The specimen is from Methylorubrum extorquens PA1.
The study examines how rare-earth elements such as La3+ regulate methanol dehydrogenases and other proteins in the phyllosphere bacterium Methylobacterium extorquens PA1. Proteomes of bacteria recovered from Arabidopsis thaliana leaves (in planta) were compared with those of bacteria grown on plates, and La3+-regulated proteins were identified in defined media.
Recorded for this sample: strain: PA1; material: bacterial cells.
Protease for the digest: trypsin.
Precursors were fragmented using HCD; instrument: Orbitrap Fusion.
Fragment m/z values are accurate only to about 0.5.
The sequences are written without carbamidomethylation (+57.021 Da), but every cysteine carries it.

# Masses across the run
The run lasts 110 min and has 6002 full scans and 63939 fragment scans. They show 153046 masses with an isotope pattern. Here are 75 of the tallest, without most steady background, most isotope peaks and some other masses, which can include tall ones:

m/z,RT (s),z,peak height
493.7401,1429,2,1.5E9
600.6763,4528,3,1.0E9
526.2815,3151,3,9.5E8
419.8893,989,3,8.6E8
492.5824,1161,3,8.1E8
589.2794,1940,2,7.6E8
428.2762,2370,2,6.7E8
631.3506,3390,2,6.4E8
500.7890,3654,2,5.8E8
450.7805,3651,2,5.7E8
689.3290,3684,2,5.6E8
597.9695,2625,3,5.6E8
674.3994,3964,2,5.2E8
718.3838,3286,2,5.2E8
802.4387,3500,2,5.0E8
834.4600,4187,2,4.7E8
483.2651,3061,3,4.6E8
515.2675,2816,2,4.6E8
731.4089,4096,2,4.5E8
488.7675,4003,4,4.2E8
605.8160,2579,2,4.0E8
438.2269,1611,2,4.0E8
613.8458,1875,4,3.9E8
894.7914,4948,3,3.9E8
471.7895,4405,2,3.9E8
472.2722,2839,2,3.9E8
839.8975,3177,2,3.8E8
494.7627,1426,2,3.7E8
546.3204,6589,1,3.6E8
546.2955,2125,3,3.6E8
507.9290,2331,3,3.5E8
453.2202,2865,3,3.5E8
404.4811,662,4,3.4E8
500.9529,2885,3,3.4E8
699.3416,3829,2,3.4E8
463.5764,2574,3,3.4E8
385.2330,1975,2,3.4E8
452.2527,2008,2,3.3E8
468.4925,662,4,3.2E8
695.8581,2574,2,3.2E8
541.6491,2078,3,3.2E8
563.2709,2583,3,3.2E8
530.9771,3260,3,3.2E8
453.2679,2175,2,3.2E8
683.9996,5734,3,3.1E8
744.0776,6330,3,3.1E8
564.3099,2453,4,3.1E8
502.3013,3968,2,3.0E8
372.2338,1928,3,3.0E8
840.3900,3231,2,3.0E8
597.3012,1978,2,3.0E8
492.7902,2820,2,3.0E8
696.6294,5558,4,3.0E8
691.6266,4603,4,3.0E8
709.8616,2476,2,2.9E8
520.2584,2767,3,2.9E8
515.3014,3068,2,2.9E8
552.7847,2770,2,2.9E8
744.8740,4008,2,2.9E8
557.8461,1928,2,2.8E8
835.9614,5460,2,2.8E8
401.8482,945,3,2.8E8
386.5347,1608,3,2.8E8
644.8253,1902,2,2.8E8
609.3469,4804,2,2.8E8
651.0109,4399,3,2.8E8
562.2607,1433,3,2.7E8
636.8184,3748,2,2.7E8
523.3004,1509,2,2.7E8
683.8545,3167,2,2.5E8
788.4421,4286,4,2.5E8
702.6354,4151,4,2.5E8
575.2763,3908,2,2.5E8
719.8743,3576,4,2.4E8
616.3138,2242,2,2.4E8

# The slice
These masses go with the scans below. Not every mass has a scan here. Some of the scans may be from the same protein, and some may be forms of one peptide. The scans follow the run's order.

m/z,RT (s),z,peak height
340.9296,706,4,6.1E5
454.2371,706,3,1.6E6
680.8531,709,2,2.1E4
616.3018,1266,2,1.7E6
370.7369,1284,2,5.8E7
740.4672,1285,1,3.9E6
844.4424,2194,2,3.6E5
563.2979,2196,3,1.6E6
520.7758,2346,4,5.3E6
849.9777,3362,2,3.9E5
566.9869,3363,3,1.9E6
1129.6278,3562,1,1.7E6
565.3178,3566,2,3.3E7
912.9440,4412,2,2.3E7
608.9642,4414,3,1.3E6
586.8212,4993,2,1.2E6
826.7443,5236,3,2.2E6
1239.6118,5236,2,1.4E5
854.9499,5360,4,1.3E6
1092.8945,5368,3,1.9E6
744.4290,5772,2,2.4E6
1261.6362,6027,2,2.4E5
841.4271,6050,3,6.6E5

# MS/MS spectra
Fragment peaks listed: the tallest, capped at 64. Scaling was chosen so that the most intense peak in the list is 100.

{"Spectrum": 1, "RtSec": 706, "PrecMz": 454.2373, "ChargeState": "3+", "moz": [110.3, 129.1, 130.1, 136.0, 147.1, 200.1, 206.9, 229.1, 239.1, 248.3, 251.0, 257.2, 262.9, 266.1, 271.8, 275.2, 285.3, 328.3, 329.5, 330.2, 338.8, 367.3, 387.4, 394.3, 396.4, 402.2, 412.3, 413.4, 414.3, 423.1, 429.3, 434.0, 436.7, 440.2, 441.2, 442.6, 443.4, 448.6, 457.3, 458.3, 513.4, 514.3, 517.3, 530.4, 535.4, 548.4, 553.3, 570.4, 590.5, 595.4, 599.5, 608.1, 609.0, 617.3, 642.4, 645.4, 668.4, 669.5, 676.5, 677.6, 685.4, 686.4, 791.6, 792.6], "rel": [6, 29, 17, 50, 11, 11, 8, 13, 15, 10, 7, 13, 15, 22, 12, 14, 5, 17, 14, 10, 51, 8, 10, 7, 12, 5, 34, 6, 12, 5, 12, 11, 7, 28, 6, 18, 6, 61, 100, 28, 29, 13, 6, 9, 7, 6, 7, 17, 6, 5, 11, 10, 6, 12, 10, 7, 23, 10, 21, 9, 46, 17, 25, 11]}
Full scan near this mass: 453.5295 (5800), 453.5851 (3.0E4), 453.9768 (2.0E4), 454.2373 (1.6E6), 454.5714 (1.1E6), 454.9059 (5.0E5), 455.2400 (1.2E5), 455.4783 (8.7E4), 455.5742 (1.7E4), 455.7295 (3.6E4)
Suggested sequence: [Carbamyl]-RQEIDYTHKK (0.85)
Source protein: Elongation factor G (fusA, A9W4P8, Methylorubrum extorquens)
Matched peaks: 147.1 y1, 275.2 y2, 412.3 y3, 206.9 y3^2+, 513.4 y4, 676.5 y5, 338.8 y5^2+, 791.6 y6, 396.4 y6^2+, 517.3 y8^2+, 328.3 b2, 457.3 b3, 570.4 b4, 685.4 b5, 608.1 b9^2+, 394.3 y3-H2O, 440.2 b3-NH3, 553.3 b4-NH3, 429.3 a3, 448.6 precursor-H2O^3+, 110.3 imm H, 136.0 imm Y, 413.4 y3 M+1, 441.2 b3-NH3 M+1, 458.3 b3 M+1, 514.3 y4 M+1, 677.6 y5 M+1, 686.4 b5 M+1, 792.6 y6 M+1

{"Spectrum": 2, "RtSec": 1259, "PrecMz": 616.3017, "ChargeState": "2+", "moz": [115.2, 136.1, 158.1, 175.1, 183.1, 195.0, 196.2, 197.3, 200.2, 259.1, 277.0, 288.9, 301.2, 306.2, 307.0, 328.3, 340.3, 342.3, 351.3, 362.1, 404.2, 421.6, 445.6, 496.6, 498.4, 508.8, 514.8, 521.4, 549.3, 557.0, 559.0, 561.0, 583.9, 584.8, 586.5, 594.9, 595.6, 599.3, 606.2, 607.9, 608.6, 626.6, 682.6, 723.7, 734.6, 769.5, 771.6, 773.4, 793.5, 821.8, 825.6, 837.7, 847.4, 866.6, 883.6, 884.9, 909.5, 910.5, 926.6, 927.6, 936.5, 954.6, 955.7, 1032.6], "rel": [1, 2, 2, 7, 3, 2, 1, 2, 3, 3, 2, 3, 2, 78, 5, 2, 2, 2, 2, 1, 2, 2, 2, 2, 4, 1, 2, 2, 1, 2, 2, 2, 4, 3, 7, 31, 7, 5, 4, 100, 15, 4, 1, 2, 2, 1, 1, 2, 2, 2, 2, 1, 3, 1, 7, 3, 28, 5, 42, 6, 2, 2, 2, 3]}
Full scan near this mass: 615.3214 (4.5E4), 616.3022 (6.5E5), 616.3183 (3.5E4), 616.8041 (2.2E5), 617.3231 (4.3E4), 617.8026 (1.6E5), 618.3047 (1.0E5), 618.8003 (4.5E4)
Suggested sequence: [Carbamyl]-RGQIQGQDMR (0.85)
Source protein: Elongation factor G (fusA, A9W4P8, Methylorubrum extorquens)
Matched peaks: 175.1 y1, 306.2 y2, 606.2 y5, 847.4 y7, 1032.6 y9, 200.2 b1, 498.4 b4, 626.6 b5, 926.6 b8, 909.5 b8-NH3, 910.5 b8-NH3 M+1, 927.6 b8 M+1

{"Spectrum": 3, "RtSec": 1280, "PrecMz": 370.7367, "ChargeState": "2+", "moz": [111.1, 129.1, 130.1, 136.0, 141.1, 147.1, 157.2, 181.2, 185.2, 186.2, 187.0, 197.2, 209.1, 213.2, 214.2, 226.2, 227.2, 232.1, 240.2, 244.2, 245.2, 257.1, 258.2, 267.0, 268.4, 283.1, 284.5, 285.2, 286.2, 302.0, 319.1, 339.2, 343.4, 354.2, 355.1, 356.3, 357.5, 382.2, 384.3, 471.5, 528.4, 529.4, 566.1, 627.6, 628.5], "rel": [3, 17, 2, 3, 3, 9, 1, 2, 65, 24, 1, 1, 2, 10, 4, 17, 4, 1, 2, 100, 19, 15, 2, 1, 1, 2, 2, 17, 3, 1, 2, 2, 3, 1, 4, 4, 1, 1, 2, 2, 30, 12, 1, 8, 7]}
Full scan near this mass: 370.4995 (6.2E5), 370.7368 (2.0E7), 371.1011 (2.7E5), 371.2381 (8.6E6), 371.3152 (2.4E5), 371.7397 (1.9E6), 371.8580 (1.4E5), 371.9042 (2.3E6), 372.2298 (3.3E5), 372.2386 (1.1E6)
Suggested sequence: IVGGAVPK (0.99)
Source protein: Elongation factor G (fusA, A9W4P8, Methylorubrum extorquens)
Matched peaks: 147.1 y1, 244.2 y2, 343.4 y3, 471.5 y5, 528.4 y6, 627.6 y7, 213.2 b2, 129.1 y1-H2O, 226.2 y2-H2O, 185.2 a2, 529.4 y6 M+1

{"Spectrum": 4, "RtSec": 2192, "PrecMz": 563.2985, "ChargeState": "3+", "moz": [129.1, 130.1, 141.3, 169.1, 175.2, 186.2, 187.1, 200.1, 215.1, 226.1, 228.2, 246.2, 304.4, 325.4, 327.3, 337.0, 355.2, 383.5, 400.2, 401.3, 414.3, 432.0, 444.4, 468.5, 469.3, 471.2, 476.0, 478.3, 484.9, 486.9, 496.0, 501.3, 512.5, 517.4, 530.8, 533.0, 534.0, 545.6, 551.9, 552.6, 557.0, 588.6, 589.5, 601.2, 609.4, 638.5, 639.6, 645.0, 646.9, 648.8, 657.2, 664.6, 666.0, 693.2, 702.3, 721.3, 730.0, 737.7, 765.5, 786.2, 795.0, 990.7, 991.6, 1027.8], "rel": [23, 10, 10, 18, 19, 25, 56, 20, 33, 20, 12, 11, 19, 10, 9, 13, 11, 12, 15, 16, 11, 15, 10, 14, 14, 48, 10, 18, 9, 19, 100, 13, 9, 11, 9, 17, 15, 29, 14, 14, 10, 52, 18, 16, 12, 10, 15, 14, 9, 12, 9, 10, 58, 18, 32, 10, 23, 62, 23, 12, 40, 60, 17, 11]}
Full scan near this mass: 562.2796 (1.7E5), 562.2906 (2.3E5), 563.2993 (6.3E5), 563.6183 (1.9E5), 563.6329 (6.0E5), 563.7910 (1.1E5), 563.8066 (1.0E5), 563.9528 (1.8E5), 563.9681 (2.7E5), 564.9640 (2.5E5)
Suggested sequence: VDANIGQPQVAYREK (0.99)
Source protein: Elongation factor G (fusA, A9W4P8, Methylorubrum extorquens)
Matched peaks: 765.5 y6, 383.5 y6^2+, 990.7 y8, 496.0 y8^2+, 588.6 y10^2+, 645.0 y11^2+, 702.3 y12^2+, 468.5 y12^3+, 737.7 y13^2+, 795.0 y14^2+, 215.1 b2, 400.2 b4, 129.1 y1-H2O, 414.3 y3-H2O, 187.1 a2, 991.6 y8 M+1

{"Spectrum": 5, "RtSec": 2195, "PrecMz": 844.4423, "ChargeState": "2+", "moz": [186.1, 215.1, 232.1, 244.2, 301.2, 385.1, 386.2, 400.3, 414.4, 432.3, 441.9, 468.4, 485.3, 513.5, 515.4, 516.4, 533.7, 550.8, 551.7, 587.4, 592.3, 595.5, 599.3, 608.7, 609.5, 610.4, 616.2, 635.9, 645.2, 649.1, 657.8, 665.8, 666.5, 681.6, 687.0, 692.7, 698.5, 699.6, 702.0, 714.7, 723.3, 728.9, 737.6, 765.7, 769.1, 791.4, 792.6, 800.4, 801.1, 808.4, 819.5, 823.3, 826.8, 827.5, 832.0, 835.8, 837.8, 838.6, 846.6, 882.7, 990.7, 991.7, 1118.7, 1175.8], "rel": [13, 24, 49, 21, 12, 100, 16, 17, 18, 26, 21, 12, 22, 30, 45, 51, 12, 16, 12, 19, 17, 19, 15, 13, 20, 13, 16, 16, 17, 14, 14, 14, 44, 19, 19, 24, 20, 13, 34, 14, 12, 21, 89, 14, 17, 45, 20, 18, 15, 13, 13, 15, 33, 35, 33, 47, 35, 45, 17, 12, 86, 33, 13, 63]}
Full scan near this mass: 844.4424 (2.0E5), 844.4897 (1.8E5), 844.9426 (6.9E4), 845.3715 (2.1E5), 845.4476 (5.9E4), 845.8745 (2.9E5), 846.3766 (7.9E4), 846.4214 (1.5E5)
The same neutral mass as scan 4, at another charge and at about the same time. The peaks in common include that scan's b2, b4, y6, y8, y11^2+, y12^2+ and y13^2+.
Suggested sequence: VDANIGQPQVAYREK (0.99)
Source protein: Elongation factor G (fusA, A9W4P8, Methylorubrum extorquens)
Matched peaks: 432.3 y3, 595.5 y4, 666.5 y5, 765.7 y6, 990.7 y8, 1118.7 y9, 1175.8 y10, 645.2 y11^2+, 702.0 y12^2+, 737.6 y13^2+, 215.1 b2, 400.3 b4, 513.5 b5, 698.5 b7, 414.4 y3-H2O, 485.3 a5, 835.8 precursor-H2O^2+, 991.7 y8 M+1

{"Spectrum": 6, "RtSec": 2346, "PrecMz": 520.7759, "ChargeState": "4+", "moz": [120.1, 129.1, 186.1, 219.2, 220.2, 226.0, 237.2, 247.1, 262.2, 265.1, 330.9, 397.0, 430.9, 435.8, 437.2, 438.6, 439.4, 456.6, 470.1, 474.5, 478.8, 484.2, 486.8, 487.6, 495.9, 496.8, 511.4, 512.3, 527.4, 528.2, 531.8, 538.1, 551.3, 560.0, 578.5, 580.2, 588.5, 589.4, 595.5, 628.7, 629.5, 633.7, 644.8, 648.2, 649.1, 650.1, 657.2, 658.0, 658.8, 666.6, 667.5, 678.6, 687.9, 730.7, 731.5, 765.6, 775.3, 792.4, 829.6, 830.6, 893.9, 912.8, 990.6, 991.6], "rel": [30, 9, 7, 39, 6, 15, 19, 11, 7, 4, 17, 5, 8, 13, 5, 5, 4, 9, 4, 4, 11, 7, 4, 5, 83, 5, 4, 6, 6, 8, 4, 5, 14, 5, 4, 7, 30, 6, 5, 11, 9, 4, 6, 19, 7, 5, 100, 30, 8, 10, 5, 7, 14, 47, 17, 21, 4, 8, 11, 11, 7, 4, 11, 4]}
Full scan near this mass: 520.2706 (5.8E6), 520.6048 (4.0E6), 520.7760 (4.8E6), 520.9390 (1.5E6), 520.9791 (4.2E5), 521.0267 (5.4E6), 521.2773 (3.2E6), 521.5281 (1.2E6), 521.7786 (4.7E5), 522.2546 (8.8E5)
Compared with scan 4, this peptide measures about 392.20 Da heavier. The peaks in common include that scan's y6, y8, y8^2+ and y10^2+. Shifted by that mass: scan 4's b4 to 792.4 (b7 here).
Suggested sequence: TYKVDANIGQPQVAYREK (0.99)
Source protein: Elongation factor G (fusA, A9W4P8, Methylorubrum extorquens)
Matched peaks: 595.5 y4, 666.6 y5, 765.6 y6, 990.6 y8, 495.9 y8^2+, 560.0 y9^2+, 588.5 y10^2+, 678.6 b6, 792.4 b7, 129.1 y1-H2O, 578.5 y4-NH3, 474.5 b4-H2O, 237.2 a2, 247.1 b4^2+ or b2-H2O, 667.5 y5 M+1, 991.6 y8 M+1

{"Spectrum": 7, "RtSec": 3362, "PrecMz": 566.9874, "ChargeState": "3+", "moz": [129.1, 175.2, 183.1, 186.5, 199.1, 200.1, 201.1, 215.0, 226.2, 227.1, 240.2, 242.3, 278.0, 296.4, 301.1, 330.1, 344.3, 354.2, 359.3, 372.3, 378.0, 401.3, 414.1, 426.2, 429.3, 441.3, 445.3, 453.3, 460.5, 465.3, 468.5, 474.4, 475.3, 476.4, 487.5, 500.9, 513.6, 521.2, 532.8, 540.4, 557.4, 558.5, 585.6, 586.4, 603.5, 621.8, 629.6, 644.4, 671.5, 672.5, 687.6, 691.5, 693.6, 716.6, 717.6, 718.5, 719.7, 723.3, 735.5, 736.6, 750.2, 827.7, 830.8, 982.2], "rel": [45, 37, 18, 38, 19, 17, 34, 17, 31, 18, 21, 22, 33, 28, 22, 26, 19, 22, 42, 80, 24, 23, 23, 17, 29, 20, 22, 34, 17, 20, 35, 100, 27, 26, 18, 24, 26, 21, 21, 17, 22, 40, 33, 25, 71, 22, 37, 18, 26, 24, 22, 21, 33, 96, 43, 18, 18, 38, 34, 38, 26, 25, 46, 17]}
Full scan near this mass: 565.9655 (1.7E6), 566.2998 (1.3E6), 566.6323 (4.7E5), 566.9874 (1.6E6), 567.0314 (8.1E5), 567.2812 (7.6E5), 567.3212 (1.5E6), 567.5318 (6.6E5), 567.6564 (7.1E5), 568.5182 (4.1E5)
Suggested sequence: EALQKGGSVLLEPVMK (0.90)
Source protein: Elongation factor G (fusA, A9W4P8, Methylorubrum extorquens)
Matched peaks: 278.0 y2, 474.4 y4, 603.5 y5, 716.6 y6, 629.6 y12^2+, 693.6 y13^2+, 750.2 y14^2+, 201.1 b2, 129.1 y1-H2O, 475.3 y4 M+1, 717.6 y6 M+1

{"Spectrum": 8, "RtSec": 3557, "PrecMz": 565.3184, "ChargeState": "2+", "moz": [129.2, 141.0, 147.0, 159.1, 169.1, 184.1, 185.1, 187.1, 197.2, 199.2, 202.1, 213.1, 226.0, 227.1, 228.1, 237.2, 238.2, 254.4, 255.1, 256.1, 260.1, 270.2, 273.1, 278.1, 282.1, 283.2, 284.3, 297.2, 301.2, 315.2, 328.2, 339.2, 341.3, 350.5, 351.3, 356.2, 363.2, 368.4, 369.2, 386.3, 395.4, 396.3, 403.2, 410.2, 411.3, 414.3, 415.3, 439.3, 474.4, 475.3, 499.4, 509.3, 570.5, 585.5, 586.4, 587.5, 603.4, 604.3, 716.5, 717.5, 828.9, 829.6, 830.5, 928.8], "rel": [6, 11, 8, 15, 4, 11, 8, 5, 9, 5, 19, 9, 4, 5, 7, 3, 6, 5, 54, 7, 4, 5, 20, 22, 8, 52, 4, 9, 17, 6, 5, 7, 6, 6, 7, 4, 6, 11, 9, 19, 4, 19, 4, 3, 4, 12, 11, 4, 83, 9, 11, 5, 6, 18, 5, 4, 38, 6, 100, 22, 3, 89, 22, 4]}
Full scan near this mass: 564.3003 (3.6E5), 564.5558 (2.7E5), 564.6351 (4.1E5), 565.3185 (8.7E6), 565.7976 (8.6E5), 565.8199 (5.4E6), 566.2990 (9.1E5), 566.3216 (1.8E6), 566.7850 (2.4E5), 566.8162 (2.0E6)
Relative to scan 7, the neutral mass is about 569.32 Da lighter. The peaks in common include scan 7's y2, y4, y5 and y6.
Suggested sequence: GGSVLLEPVMK (0.99)
Source protein: Elongation factor G (fusA, A9W4P8, Methylorubrum extorquens)
Matched peaks: 147.0 y1, 278.1 y2, 474.4 y4, 603.4 y5, 716.5 y6, 829.6 y7, 928.8 y8, 202.1 b3, 301.2 b4, 414.3 b5, 129.2 y1-H2O, 184.1 b3-H2O, 283.2 b4-H2O, 396.3 b5-H2O, 509.3 b6-H2O, 273.1 a4, 386.3 a5, 499.4 a6 or y9-H2O^2+, 475.3 y4 M+1, 604.3 y5 M+1, 717.5 y6 M+1, 830.5 y7 M+1

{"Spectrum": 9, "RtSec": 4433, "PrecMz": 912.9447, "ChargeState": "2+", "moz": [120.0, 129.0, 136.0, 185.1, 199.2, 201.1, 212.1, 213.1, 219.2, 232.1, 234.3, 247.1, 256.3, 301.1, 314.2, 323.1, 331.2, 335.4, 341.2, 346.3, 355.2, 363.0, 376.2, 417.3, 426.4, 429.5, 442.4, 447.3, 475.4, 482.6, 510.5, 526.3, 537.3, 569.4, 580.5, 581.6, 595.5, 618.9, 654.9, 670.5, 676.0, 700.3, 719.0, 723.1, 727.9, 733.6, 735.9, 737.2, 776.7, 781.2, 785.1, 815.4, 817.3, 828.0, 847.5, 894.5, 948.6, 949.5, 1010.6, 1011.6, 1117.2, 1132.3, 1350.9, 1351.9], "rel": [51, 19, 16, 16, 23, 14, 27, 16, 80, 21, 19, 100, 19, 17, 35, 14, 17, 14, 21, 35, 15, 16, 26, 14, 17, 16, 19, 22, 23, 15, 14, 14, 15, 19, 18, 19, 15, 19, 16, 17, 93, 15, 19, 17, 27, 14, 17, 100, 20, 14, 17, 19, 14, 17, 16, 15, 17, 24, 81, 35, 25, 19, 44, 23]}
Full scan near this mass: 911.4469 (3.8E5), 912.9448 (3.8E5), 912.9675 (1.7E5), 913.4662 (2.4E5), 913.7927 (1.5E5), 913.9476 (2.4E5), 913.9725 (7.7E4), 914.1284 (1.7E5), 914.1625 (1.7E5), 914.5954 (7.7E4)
Suggested sequence: FVVEPNEPGAGFAFESK (0.99)
Source protein: Elongation factor G (fusA, A9W4P8, Methylorubrum extorquens)
Matched peaks: 234.3 y2, 363.0 y3, 510.5 y4, 581.6 y5, 1010.6 y10, 1350.9 y13, 676.0 y13^2+, 247.1 b2, 346.3 b3, 475.4 b4, 815.4 b7, 894.5 b8-H2O, 219.2 a2, 447.3 a4, 1011.6 y10 M+1, 1351.9 y13 M+1

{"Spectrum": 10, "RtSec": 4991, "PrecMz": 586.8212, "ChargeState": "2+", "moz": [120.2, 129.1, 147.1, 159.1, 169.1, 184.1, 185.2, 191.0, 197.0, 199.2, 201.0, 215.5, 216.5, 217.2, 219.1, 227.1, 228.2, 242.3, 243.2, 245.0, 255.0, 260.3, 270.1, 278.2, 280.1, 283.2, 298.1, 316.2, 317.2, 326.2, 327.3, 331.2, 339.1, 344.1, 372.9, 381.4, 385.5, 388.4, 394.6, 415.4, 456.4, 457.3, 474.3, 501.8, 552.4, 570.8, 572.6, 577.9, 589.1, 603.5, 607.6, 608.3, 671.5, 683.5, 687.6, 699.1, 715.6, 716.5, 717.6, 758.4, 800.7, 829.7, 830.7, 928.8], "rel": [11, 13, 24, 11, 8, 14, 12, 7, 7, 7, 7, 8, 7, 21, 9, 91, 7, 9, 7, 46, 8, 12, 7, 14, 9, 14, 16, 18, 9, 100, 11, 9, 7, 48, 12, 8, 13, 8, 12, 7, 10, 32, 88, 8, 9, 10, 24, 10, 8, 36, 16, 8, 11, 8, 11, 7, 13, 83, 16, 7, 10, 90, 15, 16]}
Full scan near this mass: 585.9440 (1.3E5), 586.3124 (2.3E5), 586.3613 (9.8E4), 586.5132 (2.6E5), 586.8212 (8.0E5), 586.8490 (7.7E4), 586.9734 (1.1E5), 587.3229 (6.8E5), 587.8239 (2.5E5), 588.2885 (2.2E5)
Against scan 8, the neutral mass is about 43.01 Da heavier. Shared peaks include that scan's y1, y2, y4, y5, y6, y7 and y8. Moved by the same mass: that scan's b3 to 245.0, b4 to 344.1, b5 to 457.3.
Suggested sequence: [Carbamyl]-GGSVLLEPVMK (0.80)
Source protein: Elongation factor G (fusA, A9W4P8, Methylorubrum extorquens), if the peptide is right
Matched peaks: 147.1 y1, 278.2 y2, 474.3 y4, 603.5 y5, 716.5 y6, 829.7 y7, 415.4 y7^2+, 928.8 y8, 245.0 b3, 344.1 b4, 457.3 b5, 129.1 y1-H2O, 260.3 y2-H2O, 227.1 b3-H2O, 326.2 b4-H2O, 552.4 b6-H2O, 217.2 a3, 316.2 a4, 577.9 precursor-H2O^2+, 717.6 y6 M+1, 830.7 y7 M+1

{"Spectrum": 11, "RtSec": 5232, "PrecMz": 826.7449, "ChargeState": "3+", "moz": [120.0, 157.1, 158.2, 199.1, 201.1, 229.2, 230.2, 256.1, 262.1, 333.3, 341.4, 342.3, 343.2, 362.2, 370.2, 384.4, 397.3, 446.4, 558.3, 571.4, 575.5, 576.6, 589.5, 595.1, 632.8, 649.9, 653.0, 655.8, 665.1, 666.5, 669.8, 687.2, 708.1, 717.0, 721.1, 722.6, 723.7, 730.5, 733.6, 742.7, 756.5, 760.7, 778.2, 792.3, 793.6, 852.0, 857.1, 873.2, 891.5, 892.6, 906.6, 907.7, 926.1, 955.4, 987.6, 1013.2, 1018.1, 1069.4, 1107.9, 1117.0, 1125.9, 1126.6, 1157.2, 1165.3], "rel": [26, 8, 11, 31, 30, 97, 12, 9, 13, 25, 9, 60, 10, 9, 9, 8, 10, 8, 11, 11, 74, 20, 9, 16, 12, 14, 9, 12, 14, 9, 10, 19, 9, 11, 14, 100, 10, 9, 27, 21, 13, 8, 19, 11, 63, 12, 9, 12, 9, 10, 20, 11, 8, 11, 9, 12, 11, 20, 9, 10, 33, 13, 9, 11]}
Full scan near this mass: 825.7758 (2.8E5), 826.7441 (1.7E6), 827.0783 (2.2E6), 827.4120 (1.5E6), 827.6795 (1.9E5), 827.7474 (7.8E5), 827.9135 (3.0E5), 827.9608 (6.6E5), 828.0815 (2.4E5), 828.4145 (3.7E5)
Suggested sequence: VELIDGAYHDVDSSALAFEIASR (0.99)
Source protein: Elongation factor G (fusA, A9W4P8, Methylorubrum extorquens)
Matched peaks: 262.1 y2, 333.3 y3, 446.4 y4, 575.5 y5, 722.6 y6, 793.6 y7, 906.6 y8, 955.4 y18^2+, 1069.4 y20^2+, 1125.9 y21^2+, 229.2 b2, 342.3 b3, 708.1 b13^2+, 742.7 b14-H2O^2+, 778.2 b15-H2O^2+, 120.0 imm F, 723.7 y6 M+1, 907.7 y8 M+1

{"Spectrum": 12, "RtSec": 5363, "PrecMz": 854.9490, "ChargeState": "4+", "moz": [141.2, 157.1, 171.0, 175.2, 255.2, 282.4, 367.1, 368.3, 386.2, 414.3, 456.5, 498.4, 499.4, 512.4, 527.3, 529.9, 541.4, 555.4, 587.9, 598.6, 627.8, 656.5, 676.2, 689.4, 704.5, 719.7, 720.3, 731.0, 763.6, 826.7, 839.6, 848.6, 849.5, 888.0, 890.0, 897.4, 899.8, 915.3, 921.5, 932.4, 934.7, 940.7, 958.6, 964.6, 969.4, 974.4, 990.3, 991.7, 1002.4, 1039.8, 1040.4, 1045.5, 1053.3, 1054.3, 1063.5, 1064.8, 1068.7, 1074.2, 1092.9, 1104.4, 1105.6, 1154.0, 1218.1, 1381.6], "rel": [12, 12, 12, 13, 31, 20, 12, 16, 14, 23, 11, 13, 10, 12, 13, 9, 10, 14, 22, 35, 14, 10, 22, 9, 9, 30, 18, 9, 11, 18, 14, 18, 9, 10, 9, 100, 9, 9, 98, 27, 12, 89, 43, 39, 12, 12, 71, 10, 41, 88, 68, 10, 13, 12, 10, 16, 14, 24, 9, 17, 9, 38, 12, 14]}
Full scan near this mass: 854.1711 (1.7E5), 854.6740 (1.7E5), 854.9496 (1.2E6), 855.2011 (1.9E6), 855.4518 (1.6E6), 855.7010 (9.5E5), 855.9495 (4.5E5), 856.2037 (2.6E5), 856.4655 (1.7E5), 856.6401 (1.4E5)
Suggested sequence: GGSVLLEPVMKVEVVSPEEYTGSVIGDLNSRR (0.90)
Source protein: Elongation factor G (fusA, A9W4P8, Methylorubrum extorquens)
Matched peaks: 175.2 y1, 848.6 y15^2+, 897.4 y16^2+, 598.6 y16^3+, 940.7 y17^2+, 990.3 y18^2+, 1104.4 y20^2+, 1154.0 y21^2+, 1218.1 y22^2+, 1381.6 y25^2+, 921.5 y25^3+, 964.6 y26^3+, 414.3 b5, 527.3 b6, 656.5 b7, 157.1 y1-H2O, 719.7 y13^2+ or b14^2+, 1039.8 y19^2+ or y28^3+

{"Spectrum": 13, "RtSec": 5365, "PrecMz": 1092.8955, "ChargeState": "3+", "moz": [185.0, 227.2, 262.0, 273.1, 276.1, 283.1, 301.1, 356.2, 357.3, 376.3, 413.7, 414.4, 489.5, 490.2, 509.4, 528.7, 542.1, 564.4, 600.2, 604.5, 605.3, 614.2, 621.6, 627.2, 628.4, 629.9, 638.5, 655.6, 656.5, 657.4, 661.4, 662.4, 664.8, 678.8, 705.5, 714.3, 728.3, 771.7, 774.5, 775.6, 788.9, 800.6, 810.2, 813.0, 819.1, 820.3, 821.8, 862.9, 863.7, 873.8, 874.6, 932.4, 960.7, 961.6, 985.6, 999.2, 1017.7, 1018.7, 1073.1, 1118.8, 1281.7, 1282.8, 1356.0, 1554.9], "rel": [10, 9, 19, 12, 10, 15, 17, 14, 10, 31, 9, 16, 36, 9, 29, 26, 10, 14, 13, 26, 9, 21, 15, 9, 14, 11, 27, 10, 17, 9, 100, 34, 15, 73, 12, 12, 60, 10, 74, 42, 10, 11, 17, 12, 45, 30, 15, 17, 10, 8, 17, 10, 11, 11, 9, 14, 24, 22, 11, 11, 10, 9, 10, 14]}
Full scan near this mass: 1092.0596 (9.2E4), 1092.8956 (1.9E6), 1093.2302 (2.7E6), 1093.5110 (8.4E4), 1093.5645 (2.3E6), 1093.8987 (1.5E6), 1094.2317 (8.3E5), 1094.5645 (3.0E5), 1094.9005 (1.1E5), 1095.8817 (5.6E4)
Relative to scan 12, this peptide measures about 140.10 Da lighter. The peaks in common include scan 12's b5 and b7. Shifted by that mass, divided by the ion's charge: scan 12's y25^3+ to 874.6 (y24^3+ here).
Suggested sequence: GGSVLLEPVM[Oxidation]KVEVVSPEEYTGSVIGDLNSR (0.99)
Source protein: Elongation factor G (fusA, A9W4P8, Methylorubrum extorquens)
Matched peaks: 376.3 y3, 489.5 y4, 604.5 y5, 661.4 y6, 774.5 y7, 960.7 y9, 1017.7 y10, 1118.8 y11, 1281.7 y12, 819.1 y15^2+, 874.6 y24^3+, 414.4 b5, 656.5 b7, 564.4 b11^2+, 614.2 b12^2+, 678.8 b13^2+, 728.3 b14^2+, 638.5 b7-H2O, 628.4 a7, 509.4 b6-H2O or y10^2+, 605.3 y5 M+1, 657.4 b7 M+1, 662.4 y6 M+1, 775.6 y7 M+1, 1282.8 y12 M+1

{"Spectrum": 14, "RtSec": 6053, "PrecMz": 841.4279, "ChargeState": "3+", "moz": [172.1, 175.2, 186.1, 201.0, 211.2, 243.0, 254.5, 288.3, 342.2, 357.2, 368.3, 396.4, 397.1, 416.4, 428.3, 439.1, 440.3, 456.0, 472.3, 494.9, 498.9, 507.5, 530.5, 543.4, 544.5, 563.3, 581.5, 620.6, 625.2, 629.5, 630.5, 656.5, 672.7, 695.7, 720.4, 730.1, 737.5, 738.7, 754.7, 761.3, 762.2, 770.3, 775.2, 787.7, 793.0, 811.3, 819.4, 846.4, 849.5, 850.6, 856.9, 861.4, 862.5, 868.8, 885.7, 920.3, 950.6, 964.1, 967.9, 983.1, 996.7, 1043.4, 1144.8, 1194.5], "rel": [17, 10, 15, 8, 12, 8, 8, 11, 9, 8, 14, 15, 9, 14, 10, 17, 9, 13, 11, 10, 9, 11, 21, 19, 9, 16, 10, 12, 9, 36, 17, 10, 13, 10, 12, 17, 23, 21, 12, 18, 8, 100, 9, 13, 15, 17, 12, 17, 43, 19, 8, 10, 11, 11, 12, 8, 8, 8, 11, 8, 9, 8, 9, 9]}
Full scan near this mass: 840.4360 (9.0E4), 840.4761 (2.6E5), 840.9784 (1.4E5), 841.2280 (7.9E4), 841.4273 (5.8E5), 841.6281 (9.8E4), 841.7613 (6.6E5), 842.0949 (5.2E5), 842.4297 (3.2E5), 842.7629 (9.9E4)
Suggested sequence: GNANVINAMVPLANM[Oxidation]FGYVNQLR (0.98)
Source protein: Elongation factor G (fusA, A9W4P8, Methylorubrum extorquens)
Matched peaks: 175.2 y1, 288.3 y2, 416.4 y3, 530.5 y4, 629.5 y5, 849.5 y7, 996.7 y8, 498.9 y8^2+, 770.3 y13^2+, 819.4 y14^2+, 920.3 y16^2+, 172.1 b2, 243.0 b3, 357.2 b4, 1194.5 b12, 737.5 b8-NH3, 856.9 b17-H2O^2+, 630.5 y5 M+1, 850.6 y7 M+1

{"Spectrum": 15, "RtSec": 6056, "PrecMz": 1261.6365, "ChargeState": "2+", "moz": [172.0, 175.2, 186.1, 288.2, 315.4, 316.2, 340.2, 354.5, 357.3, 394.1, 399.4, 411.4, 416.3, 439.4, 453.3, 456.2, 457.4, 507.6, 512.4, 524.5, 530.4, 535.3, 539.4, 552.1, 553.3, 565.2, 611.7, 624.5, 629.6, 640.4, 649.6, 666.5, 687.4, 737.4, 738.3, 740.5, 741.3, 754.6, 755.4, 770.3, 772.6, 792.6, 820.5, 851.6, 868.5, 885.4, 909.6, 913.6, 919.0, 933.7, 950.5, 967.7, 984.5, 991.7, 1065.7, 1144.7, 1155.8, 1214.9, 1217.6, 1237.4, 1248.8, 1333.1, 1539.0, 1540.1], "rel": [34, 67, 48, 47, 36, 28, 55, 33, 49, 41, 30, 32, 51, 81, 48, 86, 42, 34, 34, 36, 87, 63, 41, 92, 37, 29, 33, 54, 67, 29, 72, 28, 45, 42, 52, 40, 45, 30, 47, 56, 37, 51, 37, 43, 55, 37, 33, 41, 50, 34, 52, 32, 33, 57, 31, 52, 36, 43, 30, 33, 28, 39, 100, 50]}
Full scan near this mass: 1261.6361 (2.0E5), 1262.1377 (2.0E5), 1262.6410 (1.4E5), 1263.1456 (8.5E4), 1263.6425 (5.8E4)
Same neutral mass as scan 14, in a different charge state and at about the same time. The peaks in common include that scan's b2, b4, y1, y2, y3, y4, y5 and y13^2+.
Suggested sequence: GNANVINAMVPLANM[Oxidation]FGYVNQLR (0.99)
Source protein: Elongation factor G (fusA, A9W4P8, Methylorubrum extorquens)
Matched peaks: 175.2 y1, 288.2 y2, 416.3 y3, 530.4 y4, 629.6 y5, 792.6 y6, 1539.0 y13, 770.3 y13^2+, 172.0 b2, 357.3 b4, 456.2 b5, 754.6 b8, 885.4 b9, 984.5 b10, 399.4 y3-NH3, 512.4 y4-H2O, 340.2 b4-NH3, 666.5 b7-NH3, 737.4 b8-NH3, 1248.8 b13-NH3, 1540.1 y13 M+1

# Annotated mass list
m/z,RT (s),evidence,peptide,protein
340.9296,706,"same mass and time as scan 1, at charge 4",[Carbamyl]-RQEIDYTHKK,fusA
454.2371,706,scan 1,[Carbamyl]-RQEIDYTHKK,fusA
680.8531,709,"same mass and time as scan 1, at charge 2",[Carbamyl]-RQEIDYTHKK,fusA
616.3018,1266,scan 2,[Carbamyl]-RGQIQGQDMR,fusA
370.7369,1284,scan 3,IVGGAVPK,fusA
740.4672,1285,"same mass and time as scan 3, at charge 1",IVGGAVPK,fusA
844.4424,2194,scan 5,VDANIGQPQVAYREK,fusA
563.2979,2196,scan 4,VDANIGQPQVAYREK,fusA
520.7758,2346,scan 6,TYKVDANIGQPQVAYREK,fusA
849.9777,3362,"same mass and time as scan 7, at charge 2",EALQKGGSVLLEPVMK,fusA
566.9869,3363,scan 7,EALQKGGSVLLEPVMK,fusA
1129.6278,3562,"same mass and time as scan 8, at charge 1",GGSVLLEPVMK,fusA
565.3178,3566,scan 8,GGSVLLEPVMK,fusA
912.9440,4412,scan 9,FVVEPNEPGAGFAFESK,fusA
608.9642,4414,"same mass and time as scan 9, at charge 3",FVVEPNEPGAGFAFESK,fusA
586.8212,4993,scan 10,[Carbamyl]-GGSVLLEPVMK (uncertain),"fusA, if the peptide is right"
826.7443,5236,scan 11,VELIDGAYHDVDSSALAFEIASR,fusA
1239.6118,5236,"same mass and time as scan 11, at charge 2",VELIDGAYHDVDSSALAFEIASR,fusA
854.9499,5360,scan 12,GGSVLLEPVMKVEVVSPEEYTGSVIGDLNSRR,fusA
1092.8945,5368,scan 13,GGSVLLEPVM[Oxidation]KVEVVSPEEYTGSVIGDLNSR,fusA
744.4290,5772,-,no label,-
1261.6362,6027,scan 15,GNANVINAMVPLANM[Oxidation]FGYVNQLR,fusA
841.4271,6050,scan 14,GNANVINAMVPLANM[Oxidation]FGYVNQLR,fusA

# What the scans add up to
- Scans 1, 2, 3, 4, 5, 6, 7, 8, 9, 11, 12, 13, 14 and 15: 12 peptides of Elongation factor G (fusA, A9W4P8, Methylorubrum extorquens). These scans cover residues 468-485, 489-498, 511-535, 564-586 and 591-659 of its 691 residues. Scan 10 may belong here too.